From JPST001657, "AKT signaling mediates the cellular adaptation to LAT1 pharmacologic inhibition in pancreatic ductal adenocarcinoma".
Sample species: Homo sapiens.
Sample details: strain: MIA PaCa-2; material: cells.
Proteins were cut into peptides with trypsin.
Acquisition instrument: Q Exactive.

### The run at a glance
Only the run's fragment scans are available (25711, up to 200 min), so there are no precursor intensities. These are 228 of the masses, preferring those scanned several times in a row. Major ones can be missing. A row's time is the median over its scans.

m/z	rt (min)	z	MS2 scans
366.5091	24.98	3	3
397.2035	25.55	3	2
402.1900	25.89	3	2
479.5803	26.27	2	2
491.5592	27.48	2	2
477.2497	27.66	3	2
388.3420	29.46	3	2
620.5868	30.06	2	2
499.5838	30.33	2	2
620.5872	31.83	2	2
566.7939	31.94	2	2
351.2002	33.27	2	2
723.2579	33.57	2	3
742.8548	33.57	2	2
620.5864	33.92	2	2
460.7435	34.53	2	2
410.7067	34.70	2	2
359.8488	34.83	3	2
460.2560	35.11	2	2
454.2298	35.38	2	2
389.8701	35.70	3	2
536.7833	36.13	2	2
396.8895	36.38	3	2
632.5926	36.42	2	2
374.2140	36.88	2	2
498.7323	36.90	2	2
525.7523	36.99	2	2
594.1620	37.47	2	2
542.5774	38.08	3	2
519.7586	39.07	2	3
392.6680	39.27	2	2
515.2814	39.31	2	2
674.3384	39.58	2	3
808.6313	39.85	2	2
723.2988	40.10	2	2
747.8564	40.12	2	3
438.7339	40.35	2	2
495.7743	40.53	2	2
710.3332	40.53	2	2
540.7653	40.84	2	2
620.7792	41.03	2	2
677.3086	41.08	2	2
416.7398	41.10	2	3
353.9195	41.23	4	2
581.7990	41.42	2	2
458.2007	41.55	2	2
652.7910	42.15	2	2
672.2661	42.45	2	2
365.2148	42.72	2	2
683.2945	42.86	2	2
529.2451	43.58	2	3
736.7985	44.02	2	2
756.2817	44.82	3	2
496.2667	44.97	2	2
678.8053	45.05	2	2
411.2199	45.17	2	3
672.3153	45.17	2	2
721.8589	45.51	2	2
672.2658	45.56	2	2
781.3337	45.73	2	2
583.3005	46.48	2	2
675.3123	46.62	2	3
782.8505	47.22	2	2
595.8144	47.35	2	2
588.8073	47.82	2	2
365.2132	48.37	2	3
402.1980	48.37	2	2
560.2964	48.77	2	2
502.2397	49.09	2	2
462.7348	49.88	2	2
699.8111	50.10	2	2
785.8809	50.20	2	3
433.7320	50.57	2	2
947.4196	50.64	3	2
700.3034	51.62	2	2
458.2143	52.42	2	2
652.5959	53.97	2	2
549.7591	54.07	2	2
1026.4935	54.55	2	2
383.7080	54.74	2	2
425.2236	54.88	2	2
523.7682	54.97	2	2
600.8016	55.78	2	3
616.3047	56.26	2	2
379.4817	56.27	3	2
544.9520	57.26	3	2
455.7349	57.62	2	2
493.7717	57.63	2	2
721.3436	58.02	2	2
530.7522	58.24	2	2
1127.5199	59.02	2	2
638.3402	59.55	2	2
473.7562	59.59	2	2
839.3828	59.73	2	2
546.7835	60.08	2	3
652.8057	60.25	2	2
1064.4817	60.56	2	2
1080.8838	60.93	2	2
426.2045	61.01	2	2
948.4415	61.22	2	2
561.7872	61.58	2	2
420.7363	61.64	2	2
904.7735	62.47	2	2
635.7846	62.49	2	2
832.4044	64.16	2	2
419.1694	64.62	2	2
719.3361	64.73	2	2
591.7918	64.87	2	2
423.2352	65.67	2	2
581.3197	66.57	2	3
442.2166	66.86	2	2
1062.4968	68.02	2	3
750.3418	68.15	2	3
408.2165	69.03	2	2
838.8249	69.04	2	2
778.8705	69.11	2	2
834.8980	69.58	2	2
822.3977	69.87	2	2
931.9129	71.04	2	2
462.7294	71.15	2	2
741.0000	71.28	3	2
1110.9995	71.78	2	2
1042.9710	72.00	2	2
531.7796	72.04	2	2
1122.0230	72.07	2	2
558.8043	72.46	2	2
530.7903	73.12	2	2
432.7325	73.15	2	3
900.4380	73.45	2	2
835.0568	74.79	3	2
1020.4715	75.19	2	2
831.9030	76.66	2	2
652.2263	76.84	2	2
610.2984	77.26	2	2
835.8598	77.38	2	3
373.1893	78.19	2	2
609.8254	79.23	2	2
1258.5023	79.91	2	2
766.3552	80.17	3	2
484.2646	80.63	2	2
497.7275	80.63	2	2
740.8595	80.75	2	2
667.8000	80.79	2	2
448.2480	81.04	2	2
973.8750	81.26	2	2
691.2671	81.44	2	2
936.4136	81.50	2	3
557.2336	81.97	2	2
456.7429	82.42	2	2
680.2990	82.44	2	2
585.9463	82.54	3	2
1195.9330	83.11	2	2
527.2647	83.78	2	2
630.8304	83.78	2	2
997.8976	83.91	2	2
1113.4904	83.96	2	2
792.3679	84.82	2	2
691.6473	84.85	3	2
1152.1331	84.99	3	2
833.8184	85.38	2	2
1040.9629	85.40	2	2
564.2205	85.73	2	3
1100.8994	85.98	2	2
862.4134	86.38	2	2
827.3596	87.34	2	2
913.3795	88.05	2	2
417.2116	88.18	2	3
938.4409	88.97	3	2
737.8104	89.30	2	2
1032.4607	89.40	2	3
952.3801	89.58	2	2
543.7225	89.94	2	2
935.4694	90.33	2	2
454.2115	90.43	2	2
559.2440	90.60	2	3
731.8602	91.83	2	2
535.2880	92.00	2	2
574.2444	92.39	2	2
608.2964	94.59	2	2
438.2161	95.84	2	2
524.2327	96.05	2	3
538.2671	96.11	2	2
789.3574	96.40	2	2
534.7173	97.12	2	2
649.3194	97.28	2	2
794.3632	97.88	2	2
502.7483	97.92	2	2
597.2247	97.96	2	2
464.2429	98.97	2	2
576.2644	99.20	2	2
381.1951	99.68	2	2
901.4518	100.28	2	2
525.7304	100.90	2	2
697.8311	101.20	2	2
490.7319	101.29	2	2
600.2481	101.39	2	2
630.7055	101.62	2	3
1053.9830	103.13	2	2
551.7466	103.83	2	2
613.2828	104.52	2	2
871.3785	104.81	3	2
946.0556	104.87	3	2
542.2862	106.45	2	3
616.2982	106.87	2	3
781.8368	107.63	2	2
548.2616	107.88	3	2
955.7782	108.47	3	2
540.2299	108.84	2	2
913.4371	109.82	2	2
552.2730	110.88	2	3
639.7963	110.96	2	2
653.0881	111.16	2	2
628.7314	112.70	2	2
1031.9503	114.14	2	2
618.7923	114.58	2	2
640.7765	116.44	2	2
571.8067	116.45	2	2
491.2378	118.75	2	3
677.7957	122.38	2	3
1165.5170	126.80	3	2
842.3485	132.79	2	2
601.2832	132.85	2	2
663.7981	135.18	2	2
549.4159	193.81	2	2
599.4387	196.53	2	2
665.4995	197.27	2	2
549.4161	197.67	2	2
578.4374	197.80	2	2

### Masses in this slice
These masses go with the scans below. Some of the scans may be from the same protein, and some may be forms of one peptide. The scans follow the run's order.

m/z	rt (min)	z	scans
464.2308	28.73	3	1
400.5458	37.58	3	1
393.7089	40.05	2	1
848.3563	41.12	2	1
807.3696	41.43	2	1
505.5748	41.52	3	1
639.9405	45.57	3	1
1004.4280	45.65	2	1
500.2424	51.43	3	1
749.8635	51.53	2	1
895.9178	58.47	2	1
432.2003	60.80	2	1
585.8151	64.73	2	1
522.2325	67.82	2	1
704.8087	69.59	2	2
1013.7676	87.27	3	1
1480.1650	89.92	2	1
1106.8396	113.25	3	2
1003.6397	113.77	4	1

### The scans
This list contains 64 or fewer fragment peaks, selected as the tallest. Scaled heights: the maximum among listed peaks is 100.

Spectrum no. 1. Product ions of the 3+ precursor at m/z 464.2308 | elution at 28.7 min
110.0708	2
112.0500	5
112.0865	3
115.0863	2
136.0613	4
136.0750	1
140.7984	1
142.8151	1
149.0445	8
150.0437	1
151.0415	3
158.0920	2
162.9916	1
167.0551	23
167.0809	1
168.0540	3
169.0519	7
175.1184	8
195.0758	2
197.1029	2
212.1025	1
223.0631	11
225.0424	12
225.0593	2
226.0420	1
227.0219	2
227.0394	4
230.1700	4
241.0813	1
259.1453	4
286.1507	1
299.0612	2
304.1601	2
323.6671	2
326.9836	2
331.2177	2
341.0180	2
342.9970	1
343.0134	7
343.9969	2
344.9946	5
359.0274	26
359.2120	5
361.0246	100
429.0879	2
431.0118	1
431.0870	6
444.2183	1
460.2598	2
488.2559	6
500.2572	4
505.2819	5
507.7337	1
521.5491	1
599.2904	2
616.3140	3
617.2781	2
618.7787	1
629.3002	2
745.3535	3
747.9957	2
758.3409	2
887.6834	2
Matched peaks: y1 (175.12) | y2 (304.16) | y3 (460.26) | y4^2+ (259.15) | y5^2+ (323.67) | b1 (359.21) | b2 (488.26) | b3 (616.31) | b4 (745.35) | y1-NH3 (158.09) | y2-H2O (286.15) | y4-NH3 (500.26) | y5-NH3 (629.30) | y6-NH3 (758.34) | y8-H2O^2+ (507.73) | b3-NH3 (599.29) | a1 (331.22) | immonium R-NH3 (112.09) | whole tag (230.17)
Peptide matches:
1. (tmt)-EEQEEGRER 99%

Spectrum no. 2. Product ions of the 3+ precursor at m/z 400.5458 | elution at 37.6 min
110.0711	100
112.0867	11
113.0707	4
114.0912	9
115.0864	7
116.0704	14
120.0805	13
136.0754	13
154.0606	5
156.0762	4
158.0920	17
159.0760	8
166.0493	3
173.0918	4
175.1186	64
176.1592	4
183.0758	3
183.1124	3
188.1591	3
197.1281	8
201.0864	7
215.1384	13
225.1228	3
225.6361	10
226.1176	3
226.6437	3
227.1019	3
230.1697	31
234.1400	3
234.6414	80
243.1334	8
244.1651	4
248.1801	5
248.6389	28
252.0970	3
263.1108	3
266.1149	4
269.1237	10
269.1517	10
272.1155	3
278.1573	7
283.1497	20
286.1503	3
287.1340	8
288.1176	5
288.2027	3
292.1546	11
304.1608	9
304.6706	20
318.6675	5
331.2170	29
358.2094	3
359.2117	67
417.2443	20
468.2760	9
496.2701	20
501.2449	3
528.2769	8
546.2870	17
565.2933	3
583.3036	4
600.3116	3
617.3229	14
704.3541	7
Matched peaks: y1 (175.12) | y2 (304.16) | y3 (417.24) | y4 (546.29) | y5 (617.32) | y6 (704.35) | b1 (359.21) | b2 (496.27) | b2^2+ (248.64) | b3 (583.30) | b3^2+ (292.15) | y1-NH3 (158.09) | y2-H2O (286.15) | y2-NH3 (287.13) | y4-H2O (528.28) | b3-H2O (565.29) | b3-H2O^2+ (283.15) | b4-H2O^2+ (318.67) | a1 (331.22) | a2 (468.28) | prec^2+ (600.31) | int SA (159.08) | int AE-CO (173.09) | int AE-H2O (183.08) | int AE (201.09) | int EL-CO (215.14) | int EL-H2O (225.12) | int EL (243.13) | int SAE (288.12) | immonium H (110.07) | immonium R-NH3 (112.09) | whole tag (230.17)
Peptide matches:
1. (tmt)-EHSAELER 99%

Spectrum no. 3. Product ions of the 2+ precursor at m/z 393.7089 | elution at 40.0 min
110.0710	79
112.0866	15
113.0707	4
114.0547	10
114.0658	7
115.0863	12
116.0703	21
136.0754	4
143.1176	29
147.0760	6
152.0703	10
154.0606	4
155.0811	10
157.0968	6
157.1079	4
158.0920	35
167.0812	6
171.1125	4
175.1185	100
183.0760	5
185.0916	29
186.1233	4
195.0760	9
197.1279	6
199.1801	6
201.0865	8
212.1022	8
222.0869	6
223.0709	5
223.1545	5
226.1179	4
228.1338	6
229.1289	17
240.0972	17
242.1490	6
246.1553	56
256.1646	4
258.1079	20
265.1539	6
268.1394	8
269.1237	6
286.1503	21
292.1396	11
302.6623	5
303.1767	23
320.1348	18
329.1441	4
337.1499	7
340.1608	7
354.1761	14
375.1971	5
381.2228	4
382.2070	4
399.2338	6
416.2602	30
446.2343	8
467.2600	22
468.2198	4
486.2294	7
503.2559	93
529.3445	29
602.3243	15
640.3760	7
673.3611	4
Matched peaks: y1 (175.12) | y2 (246.16) | y3 (375.20) | y4 (446.23) | y5 (503.26) | y6 (602.32) | y7 (673.36) | b1 (114.05) | b2 (185.09) | y1-H2O (157.11) | y1-NH3 (158.09) | y2-NH3 (229.13) | y5-NH3 (486.23) | b2-H2O (167.08) | a2 (157.10) | a3 (256.16) | int AV-CO (143.12) | int AV (171.11) | int AE-H2O (183.08) | int AE (201.09) | int AVG (228.13) | int GAE-H2O (240.10) | int GAE (258.11) | int GAEA (329.14) | immonium R-NH3 (112.09)
Peptide matches:
1. (ac)-AAVGAEAR 99%

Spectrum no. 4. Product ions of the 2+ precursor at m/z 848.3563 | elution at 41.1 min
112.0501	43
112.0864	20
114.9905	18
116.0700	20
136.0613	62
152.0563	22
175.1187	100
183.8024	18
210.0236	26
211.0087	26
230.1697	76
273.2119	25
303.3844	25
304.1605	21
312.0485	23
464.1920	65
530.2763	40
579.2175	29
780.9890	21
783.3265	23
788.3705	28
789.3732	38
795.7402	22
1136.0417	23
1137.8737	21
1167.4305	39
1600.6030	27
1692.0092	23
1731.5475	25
Matched peaks: y1 (175.12) | y2 (304.16) | y3 (464.19) | y4 (579.22) | b4 (530.28) | b7 (788.37) | a1 (273.21) | immonium R-NH3 (112.09) | whole tag (230.17)
Peptide matches:
1. (tmt)-AGGDSGNVDDDC(cam)ER 90%

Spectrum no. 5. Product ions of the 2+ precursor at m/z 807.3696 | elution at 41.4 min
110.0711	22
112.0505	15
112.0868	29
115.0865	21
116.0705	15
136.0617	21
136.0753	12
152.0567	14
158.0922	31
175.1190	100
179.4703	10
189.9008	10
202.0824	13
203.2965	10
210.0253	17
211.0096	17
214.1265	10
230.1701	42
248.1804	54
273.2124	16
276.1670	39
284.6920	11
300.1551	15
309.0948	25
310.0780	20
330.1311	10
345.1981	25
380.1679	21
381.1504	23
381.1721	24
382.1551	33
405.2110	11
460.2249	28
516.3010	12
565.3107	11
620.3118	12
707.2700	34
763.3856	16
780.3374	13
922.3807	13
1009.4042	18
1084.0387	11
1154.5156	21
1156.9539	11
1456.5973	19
Matched peaks: y1 (175.12) | y2 (276.17) | y3 (405.21) | y10 (1154.52) | b1 (345.20) | b2 (460.22) | b6 (922.38) | b7 (1009.40) | y1-NH3 (158.09) | immonium R-NH3 (112.09) | whole tag (230.17)
Peptide matches:
1. (tmt)-DDSTC(cam)NSTVETR 99%

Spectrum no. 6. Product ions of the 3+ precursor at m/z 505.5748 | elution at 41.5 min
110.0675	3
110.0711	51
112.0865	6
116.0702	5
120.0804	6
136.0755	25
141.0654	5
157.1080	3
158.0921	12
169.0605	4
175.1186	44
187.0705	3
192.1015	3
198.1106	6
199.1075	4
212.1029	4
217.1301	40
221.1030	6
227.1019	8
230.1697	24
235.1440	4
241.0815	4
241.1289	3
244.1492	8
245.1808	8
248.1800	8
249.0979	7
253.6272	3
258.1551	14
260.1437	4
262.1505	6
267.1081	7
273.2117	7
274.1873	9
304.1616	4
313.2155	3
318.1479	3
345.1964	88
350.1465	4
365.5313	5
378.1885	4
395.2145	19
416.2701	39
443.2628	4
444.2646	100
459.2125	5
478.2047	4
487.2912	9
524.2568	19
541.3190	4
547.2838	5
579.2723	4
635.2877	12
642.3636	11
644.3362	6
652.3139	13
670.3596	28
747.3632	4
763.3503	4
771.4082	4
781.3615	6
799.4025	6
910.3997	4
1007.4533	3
Matched peaks: y1 (175.12) | y3 (459.21) | b1 (345.20) | b2 (444.26) | b3 (541.32) | b4 (670.36) | b5 (799.40) | y1-H2O (157.11) | y1-NH3 (158.09) | y2-CH4SO (258.16) | y3-CH4SO (395.21) | y4-CH4SO (524.26) | y5-CH4SO (652.31) | y5-NH3^2+ (350.15) | y6-CH4SO (781.36) | y7-CH4SO (910.40) | y8-CH4SO (1007.45) | a2 (416.27) | a4 (642.36) | a5 (771.41) | int PE-CO (199.11) | int PE (227.10) | int EH-H2O (249.10) | int EH (267.11) | immonium H (110.07) | immonium R-NH3 (112.09) | whole tag (230.17)
Peptide matches:
1. (tmt)-DVPEEQEHM(ox)R 99%

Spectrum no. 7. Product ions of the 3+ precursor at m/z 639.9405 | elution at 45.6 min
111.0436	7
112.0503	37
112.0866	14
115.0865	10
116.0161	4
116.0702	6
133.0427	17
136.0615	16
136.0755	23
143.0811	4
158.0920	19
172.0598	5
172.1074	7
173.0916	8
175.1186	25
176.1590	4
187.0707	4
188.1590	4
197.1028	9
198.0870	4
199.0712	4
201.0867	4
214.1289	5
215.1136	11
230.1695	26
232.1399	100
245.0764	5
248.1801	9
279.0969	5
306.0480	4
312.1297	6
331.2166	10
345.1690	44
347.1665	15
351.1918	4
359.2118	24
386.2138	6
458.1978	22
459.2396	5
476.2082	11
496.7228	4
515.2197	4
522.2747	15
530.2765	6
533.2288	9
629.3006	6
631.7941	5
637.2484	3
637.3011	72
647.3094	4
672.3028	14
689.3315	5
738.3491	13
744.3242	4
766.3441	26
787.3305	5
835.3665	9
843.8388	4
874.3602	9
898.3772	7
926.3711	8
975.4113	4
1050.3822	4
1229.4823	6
Matched peaks: y1 (175.12) | y2 (232.14) | y3 (347.17) | y4 (476.21) | y6 (689.33) | y6^2+ (345.17) | y9^2+ (496.72) | b1 (359.21) | b2 (522.27) | b3 (637.30) | b4 (766.34) | b5 (926.37) | b8 (1229.48) | b12^2+ (843.84) | y1-NH3 (158.09) | y2-H2O (214.13) | y2-NH3 (215.11) | y4-H2O (458.20) | y6-NH3 (672.30) | y7-NH3 (787.33) | y8-NH3 (874.36) | y9-NH3 (975.41) | a1 (331.22) | a4 (738.35) | a5 (898.38) | int DE (245.08) | int YD (279.10) | immonium R-NH3 (112.09) | immonium C(cam) (133.04) | immonium Y (136.08) | whole tag (230.17)
Peptide matches:
1. (tmt)-EYDEC(cam)TSDGREDGR 99%

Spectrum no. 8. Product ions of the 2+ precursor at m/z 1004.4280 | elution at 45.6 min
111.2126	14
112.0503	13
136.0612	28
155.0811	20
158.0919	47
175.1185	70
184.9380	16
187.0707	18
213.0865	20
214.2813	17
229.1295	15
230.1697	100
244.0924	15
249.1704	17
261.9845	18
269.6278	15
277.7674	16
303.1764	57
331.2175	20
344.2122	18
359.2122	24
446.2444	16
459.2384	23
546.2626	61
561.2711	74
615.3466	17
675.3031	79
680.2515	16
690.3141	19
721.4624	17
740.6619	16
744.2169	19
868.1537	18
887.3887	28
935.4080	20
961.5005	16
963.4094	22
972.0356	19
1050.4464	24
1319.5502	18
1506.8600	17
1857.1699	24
Matched peaks: y1 (175.12) | y3 (303.18) | y6 (546.26) | y7 (675.30) | y9 (887.39) | b1 (359.21) | b2 (446.24) | b3 (561.27) | b4 (690.31) | b7 (963.41) | b8 (1050.45) | y1-NH3 (158.09) | y2-NH3 (229.13) | a1 (331.22) | a7 (935.41) | int GE (187.07) | int PD (213.09) | int EGG (244.09) | whole tag (230.17)
Peptide matches:
1. (tmt)-ESDESGESAPDEGGEGAR 99%

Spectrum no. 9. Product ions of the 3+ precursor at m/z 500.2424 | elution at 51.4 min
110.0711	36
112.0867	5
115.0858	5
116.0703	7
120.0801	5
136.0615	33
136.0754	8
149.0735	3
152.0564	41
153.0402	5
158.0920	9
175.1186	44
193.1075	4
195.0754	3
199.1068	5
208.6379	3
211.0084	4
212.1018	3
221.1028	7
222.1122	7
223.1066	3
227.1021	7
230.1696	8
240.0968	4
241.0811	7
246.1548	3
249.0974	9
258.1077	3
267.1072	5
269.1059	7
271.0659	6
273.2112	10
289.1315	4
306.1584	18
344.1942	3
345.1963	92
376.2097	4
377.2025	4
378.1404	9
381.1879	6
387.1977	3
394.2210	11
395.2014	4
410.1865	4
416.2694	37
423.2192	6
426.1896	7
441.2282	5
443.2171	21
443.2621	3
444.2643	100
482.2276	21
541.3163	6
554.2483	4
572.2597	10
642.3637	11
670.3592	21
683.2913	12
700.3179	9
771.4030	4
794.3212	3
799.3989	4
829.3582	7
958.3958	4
Compared with scan 6, the neutral mass is about 16.00 Da lighter. The peaks in common include that scan's b1, b2, b3, b4, b5 and y1. Shifted by that mass: scan 6's y3 to 443.22.
Matched peaks: y1 (175.12) | y2 (306.16) | y3 (443.22) | y3^2+ (222.11) | y4 (572.26) | y5 (700.32) | y6 (829.36) | y7 (958.40) | b1 (345.20) | b2 (444.26) | b3 (541.32) | b4 (670.36) | b5 (799.40) | y1-NH3 (158.09) | y2-NH3 (289.13) | y3-NH3 (426.19) | y4-H2O (554.25) | y5-NH3 (683.29) | a2 (416.27) | a4 (642.36) | a5 (771.40) | int PE-CO (199.11) | int PE (227.10) | int EQ-H2O (240.10) | int EH-H2O (249.10) | int EQ (258.11) | int EH (267.11) | int HM (269.11) | immonium H (110.07) | immonium R-NH3 (112.09) | whole tag (230.17)
Peptide matches:
1. (tmt)-DVPEEQEHMR 99%

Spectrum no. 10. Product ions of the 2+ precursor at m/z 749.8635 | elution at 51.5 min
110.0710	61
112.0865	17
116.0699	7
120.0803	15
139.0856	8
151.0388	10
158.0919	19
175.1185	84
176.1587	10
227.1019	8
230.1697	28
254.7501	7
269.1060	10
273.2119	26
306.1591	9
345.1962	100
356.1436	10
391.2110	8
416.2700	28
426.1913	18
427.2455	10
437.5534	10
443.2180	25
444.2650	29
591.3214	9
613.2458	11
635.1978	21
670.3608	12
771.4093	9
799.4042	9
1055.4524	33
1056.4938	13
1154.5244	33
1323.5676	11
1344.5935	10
Same neutral mass as scan 9, in a different charge state and at about the same time. Recurring here: that scan's b1, b2, b4, b5, y1, y2 and y3.
Matched peaks: y1 (175.12) | y2 (306.16) | y3 (443.22) | y8 (1055.45) | y9 (1154.52) | b1 (345.20) | b2 (444.27) | b4 (670.36) | b5 (799.40) | b7 (1056.49) | y1-NH3 (158.09) | y3-NH3 (426.19) | a2 (416.27) | a5 (771.41) | int PE (227.10) | int HM (269.11) | int PEE (356.14) | int PEEQE (613.25) | immonium H (110.07) | immonium R-NH3 (112.09) | whole tag (230.17)
Peptide matches:
1. (tmt)-DVPEEQEHMR 99%

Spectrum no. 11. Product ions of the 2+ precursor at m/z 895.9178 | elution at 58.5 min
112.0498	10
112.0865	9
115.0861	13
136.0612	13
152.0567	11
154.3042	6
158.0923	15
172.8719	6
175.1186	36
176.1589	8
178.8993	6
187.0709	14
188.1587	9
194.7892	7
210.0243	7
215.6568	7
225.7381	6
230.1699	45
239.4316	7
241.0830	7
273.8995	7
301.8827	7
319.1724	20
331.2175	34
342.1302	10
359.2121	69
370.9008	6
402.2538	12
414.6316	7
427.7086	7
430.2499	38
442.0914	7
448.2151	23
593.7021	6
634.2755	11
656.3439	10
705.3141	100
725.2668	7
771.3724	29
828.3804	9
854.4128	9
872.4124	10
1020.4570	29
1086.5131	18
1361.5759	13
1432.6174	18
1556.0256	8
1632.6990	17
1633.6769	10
Matched peaks: y1 (175.12) | y3 (319.17) | y4 (448.22) | y6 (634.28) | y7 (705.31) | y10 (1020.46) | y13 (1361.58) | y14 (1432.62) | b1 (359.21) | b2 (430.25) | b4 (656.34) | b5 (771.37) | b6 (872.41) | b8 (1086.51) | y1-NH3 (158.09) | b6-H2O (854.41) | a1 (331.22) | a2 (402.25) | int DA (187.07) | int PED (342.13) | immonium R-NH3 (112.09) | whole tag (230.17)
Peptide matches:
1. (tmt)-EAPEDTVDAGEEGSR 99%

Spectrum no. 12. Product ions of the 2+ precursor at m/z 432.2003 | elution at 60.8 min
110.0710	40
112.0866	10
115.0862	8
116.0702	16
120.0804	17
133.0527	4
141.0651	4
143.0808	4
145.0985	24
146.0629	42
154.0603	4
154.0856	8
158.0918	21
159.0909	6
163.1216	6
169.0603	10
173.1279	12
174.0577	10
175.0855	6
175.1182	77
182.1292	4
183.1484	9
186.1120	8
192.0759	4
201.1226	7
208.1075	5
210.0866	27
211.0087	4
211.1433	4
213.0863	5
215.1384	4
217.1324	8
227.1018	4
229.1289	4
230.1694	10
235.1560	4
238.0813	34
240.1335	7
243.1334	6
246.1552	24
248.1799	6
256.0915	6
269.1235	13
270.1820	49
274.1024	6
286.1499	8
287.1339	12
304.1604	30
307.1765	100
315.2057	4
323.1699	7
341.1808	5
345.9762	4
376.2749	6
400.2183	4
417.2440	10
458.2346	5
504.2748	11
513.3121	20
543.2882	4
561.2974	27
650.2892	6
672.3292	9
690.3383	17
Matched peaks: y1 (175.12) | y2 (304.16) | y3 (417.24) | y4 (504.27) | y5 (561.30) | y6 (690.34) | b1 (174.06) | y1-NH3 (158.09) | y2-H2O (286.15) | y2-NH3 (287.13) | y3-NH3 (400.22) | y5-H2O (543.29) | y6-H2O (672.33) | a1 (146.06) | int EGS-H2O (256.09) | int EGS (274.10) | immonium R-NH3 (112.09)
Peptide matches:
1. (ac)-MEGSLER 95%

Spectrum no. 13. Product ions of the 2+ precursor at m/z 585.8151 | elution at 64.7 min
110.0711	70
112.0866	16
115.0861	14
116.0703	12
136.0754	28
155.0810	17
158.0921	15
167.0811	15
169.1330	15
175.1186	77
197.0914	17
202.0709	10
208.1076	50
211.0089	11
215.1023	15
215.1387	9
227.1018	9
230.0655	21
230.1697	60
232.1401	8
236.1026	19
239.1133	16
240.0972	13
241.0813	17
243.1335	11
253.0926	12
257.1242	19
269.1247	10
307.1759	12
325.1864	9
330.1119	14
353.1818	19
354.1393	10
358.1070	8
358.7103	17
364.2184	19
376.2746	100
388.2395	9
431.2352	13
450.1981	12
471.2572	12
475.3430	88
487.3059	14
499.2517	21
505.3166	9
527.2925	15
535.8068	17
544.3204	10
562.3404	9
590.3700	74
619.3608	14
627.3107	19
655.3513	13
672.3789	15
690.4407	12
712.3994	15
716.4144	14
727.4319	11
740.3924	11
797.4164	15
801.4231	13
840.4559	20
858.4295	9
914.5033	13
Matched peaks: -
Peptide matches: not identified

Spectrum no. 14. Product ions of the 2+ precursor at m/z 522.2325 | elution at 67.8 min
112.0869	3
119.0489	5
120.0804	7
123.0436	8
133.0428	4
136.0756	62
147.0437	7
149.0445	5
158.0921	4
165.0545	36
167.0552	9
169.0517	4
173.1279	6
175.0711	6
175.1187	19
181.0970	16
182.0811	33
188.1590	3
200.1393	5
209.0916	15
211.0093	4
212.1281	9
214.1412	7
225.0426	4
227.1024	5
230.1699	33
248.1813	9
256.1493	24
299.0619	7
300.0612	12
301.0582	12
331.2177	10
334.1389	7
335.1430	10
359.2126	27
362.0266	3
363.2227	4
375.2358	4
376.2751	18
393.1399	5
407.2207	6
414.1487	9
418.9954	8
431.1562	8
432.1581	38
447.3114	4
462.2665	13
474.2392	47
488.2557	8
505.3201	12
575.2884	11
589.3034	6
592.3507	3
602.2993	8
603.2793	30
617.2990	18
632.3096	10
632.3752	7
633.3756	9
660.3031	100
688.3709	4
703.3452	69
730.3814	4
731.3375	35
Matched peaks: y1 (182.08) | b1 (359.21) | b2 (474.24) | b3 (603.28) | b4 (660.30) | b5 (731.34) | a1 (331.22) | a3 (575.29) | a4 (632.31) | a5 (703.35) | immonium Y (136.08) | whole tag (230.17)
Peptide matches:
1. (tmt)-EDEGAMY 85%
2. none of these 15%

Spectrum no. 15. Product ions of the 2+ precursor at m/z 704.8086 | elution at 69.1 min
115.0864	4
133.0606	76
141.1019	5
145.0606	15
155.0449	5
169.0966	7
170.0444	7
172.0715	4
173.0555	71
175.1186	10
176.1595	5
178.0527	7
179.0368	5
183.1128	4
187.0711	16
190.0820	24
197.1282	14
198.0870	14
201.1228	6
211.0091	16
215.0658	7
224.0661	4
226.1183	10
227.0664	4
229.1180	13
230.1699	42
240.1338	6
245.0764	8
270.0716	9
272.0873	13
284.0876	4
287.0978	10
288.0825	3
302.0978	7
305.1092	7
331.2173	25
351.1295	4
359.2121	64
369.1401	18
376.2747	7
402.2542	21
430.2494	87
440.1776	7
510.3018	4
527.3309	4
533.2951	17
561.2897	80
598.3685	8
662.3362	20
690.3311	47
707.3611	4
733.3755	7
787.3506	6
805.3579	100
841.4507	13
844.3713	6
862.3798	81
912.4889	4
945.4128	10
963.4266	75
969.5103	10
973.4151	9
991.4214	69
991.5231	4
Matched peaks: y1 (133.06) | y2 (190.08) | y3 (305.11) | b1 (359.21) | b2 (430.25) | b3 (561.29) | b4 (690.33) | b5 (805.36) | b6 (862.38) | b7 (991.42) | y2-H2O (172.07) | y2-NH3 (173.06) | y3-H2O (287.10) | y3-NH3 (288.08) | b5-H2O (787.35) | b6-H2O (844.37) | b7-H2O (973.42) | a1 (331.22) | a2 (402.25) | a3 (533.30) | a4 (662.34) | a7 (963.43) | int GE (187.07) | int ID-CO (201.12) | int ED-H2O (227.07) | int ID (229.12) | int ED (245.08) | int EDG-H2O (284.09) | int EDG (302.10) | whole tag (230.17)
Peptide matches:
1. (tmt)-EAMEDGEIDGN 99%

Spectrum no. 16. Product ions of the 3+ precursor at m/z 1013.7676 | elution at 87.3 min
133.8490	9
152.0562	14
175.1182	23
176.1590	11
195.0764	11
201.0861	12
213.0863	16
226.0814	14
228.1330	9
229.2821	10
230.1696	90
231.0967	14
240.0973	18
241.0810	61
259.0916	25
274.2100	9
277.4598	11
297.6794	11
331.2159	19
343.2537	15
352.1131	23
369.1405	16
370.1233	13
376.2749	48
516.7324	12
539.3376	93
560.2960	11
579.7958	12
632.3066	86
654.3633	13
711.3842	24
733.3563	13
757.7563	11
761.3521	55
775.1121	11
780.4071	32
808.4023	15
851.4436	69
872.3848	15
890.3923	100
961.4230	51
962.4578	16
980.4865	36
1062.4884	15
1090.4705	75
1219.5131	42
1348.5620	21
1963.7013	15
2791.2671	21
Matched peaks: y1 (376.27) | y2 (539.34) | y3 (654.36) | y4 (711.38) | b1 (331.22) | b4 (632.31) | b5 (761.35) | b6 (890.39) | b7 (961.42) | b8 (1090.47) | b9 (1219.51) | b10 (1348.56) | y5-H3PO4 (780.41) | y6-H3PO4 (851.44) | y7-H3PO4 (980.49) | y11-H3PO4^2+ (733.36) | b6-H2O (872.38) | int EA (201.09) | int NL (228.13) | int EE-CO (231.10) | int EE-H2O (241.08) | int EE (259.09) | whole tag (230.17)
Peptide matches:
1. (tmt)-TEGDEEAEEEQEENLEAS(ph)GDYK(tmt) 99%

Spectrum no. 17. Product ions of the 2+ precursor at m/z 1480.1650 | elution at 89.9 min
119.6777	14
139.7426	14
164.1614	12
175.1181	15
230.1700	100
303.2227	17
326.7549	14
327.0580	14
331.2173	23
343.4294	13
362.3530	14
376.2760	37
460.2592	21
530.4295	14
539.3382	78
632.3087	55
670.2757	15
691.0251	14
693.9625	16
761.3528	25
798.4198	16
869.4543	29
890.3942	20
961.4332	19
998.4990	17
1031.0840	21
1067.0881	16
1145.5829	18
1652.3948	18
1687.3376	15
Compared with scan 16, the neutral mass is about 79.97 Da lighter. Shared peaks include scan 16's b1, b4, b5, b6, b7, y1 and y2.
Matched peaks: y1 (376.28) | y2 (539.34) | y5 (798.42) | y6 (869.45) | y7 (998.50) | b1 (331.22) | b2 (460.26) | b4 (632.31) | b5 (761.35) | b6 (890.39) | b7 (961.43) | a1 (303.22) | whole tag (230.17)
Peptide matches:
1. (tmt)-TEGDEEAEEEQEENLEASGDYK(tmt) 99%

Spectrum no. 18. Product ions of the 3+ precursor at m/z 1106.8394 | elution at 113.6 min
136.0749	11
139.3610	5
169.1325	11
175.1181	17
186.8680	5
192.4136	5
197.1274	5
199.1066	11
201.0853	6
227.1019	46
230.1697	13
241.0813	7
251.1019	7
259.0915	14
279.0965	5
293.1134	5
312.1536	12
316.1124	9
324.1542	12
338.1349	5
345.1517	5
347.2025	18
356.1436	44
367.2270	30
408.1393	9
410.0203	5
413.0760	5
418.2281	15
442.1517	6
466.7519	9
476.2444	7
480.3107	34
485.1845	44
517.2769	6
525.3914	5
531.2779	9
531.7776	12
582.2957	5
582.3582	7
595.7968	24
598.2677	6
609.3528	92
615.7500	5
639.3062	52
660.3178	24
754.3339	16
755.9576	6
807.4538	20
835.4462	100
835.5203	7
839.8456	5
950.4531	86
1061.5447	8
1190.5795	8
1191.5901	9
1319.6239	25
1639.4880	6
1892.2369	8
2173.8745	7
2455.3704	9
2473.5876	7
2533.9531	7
Matched peaks: y1 (175.12) | y3 (347.20) | y4 (476.24) | y5 (639.31) | y6 (754.33) | y8 (950.45) | b1 (367.23) | b2 (480.31) | b3 (609.35) | b5 (835.45) | b5^2+ (418.23) | b6^2+ (466.75) | b7 (1061.54) | b7^2+ (531.28) | b8 (1190.58) | b8^2+ (595.80) | b9 (1319.62) | b9^2+ (660.32) | a5 (807.45) | int PV-CO (169.13) | int PV (197.13) | int EP-CO (199.11) | int AE (201.09) | int EP (227.10) | int EE-H2O (241.08) | int DY-CO (251.10) | int EE (259.09) | int DY (279.10) | int YE (293.11) | int DPV (312.15) | int AED (316.11) | int PEP (324.15) | int EPE-H2O (338.13) | int EPE (356.14) | int EDY (408.14) | int EPEE (485.18) | int PEEEI (598.27) | immonium Y (136.07) | whole tag (230.17) | b8 M+1 (1191.59)
Peptide matches:
1. (tmt)-HLEPEPEEEIIAEDYDDDPVDYEATR 99%

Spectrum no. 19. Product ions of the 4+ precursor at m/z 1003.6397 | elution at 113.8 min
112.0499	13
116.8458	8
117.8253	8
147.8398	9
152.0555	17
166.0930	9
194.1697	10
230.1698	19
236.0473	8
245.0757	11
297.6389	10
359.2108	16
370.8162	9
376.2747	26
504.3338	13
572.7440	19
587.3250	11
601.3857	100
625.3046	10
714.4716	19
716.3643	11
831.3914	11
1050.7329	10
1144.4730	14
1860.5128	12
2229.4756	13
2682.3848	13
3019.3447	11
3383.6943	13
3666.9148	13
Matched peaks: y1 (376.27) | y2 (504.33) | y3 (601.39) | y4 (714.47) | b1 (359.21) | b3 (587.33) | b4 (716.36) | b5 (831.39) | b8-H3PO4 (1144.47) | int ED (245.08) | whole tag (230.17)
Peptide matches:
1. (tmt)-EVEEDS(ph)EDEEMS(ph)EDEEDDS(ph)SGEEVVIPQK(tmt) 30%
2. (tmt)-EVEEDS(ph)EDEEMSEDEEDDS(ph)S(ph)GEEVVIPQK(tmt) 30%
3. (tmt)-EVEEDS(ph)EDEEMS(ph)EDEEDDSS(ph)GEEVVIPQK(tmt) 30%
The doubt is over which residue is modified.

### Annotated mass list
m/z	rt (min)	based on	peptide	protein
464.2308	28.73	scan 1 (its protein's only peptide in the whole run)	(tmt)-EEQEEGRER	MIDEAS (rests on one peptide)
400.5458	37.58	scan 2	(tmt)-EHSAELER	CEP164
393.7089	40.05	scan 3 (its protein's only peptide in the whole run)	(ac)-AAVGAEAR	SUV39H2 (rests on one peptide)
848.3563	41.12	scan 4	(tmt)-AGGDSGNVDDDC(cam)ER	USP47 (or a close relative)
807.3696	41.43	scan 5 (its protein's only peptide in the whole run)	(tmt)-DDSTC(cam)NSTVETR	SP110 (rests on one peptide)
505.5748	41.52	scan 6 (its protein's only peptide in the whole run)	(tmt)-DVPEEQEHM(ox)R	AGPAT5 (rests on one peptide)
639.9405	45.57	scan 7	(tmt)-EYDEC(cam)TSDGREDGR	SEL1L
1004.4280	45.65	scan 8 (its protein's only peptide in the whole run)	(tmt)-ESDESGESAPDEGGEGAR	ATG9A (rests on one peptide)
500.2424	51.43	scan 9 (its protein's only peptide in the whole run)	(tmt)-DVPEEQEHMR	AGPAT5 (rests on one peptide)
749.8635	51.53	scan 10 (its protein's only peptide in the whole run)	(tmt)-DVPEEQEHMR	AGPAT5 (rests on one peptide)
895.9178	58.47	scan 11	(tmt)-EAPEDTVDAGEEGSR	CEP164
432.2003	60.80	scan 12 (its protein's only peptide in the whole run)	(ac)-MEGSLER	DHPS (or a close relative) (rests on one peptide)
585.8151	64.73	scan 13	no label	-
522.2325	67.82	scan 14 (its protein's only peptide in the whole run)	(tmt)-EDEGAMY	C15orf61 (rests on one peptide)
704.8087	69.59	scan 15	(tmt)-EAMEDGEIDGN	NCL
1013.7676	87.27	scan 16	(tmt)-TEGDEEAEEEQEENLEAS(ph)GDYK(tmt)	XRCC6
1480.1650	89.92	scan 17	(tmt)-TEGDEEAEEEQEENLEASGDYK(tmt)	XRCC6
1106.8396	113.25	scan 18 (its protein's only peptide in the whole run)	(tmt)-HLEPEPEEEIIAEDYDDDPVDYEATR	PQBP1 (rests on one peptide)
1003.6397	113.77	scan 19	(tmt)-EVEEDS(ph)EDEEMS(ph)EDEEDDS(ph)SGEEVVIPQK(tmt) (site uncertain)	NCL

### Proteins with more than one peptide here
- Scans 2 and 11: 2 peptides of Centrosomal protein of 164 kDa (CEP164, Q9UPV0). These scans cover residues 346-360 and 769-776 of its 1460 residues.
- Scans 15 and 19: 2 peptides of Nucleolin (NCL, P19338). These scans cover residues 23-51 and 628-638 of its 710 residues.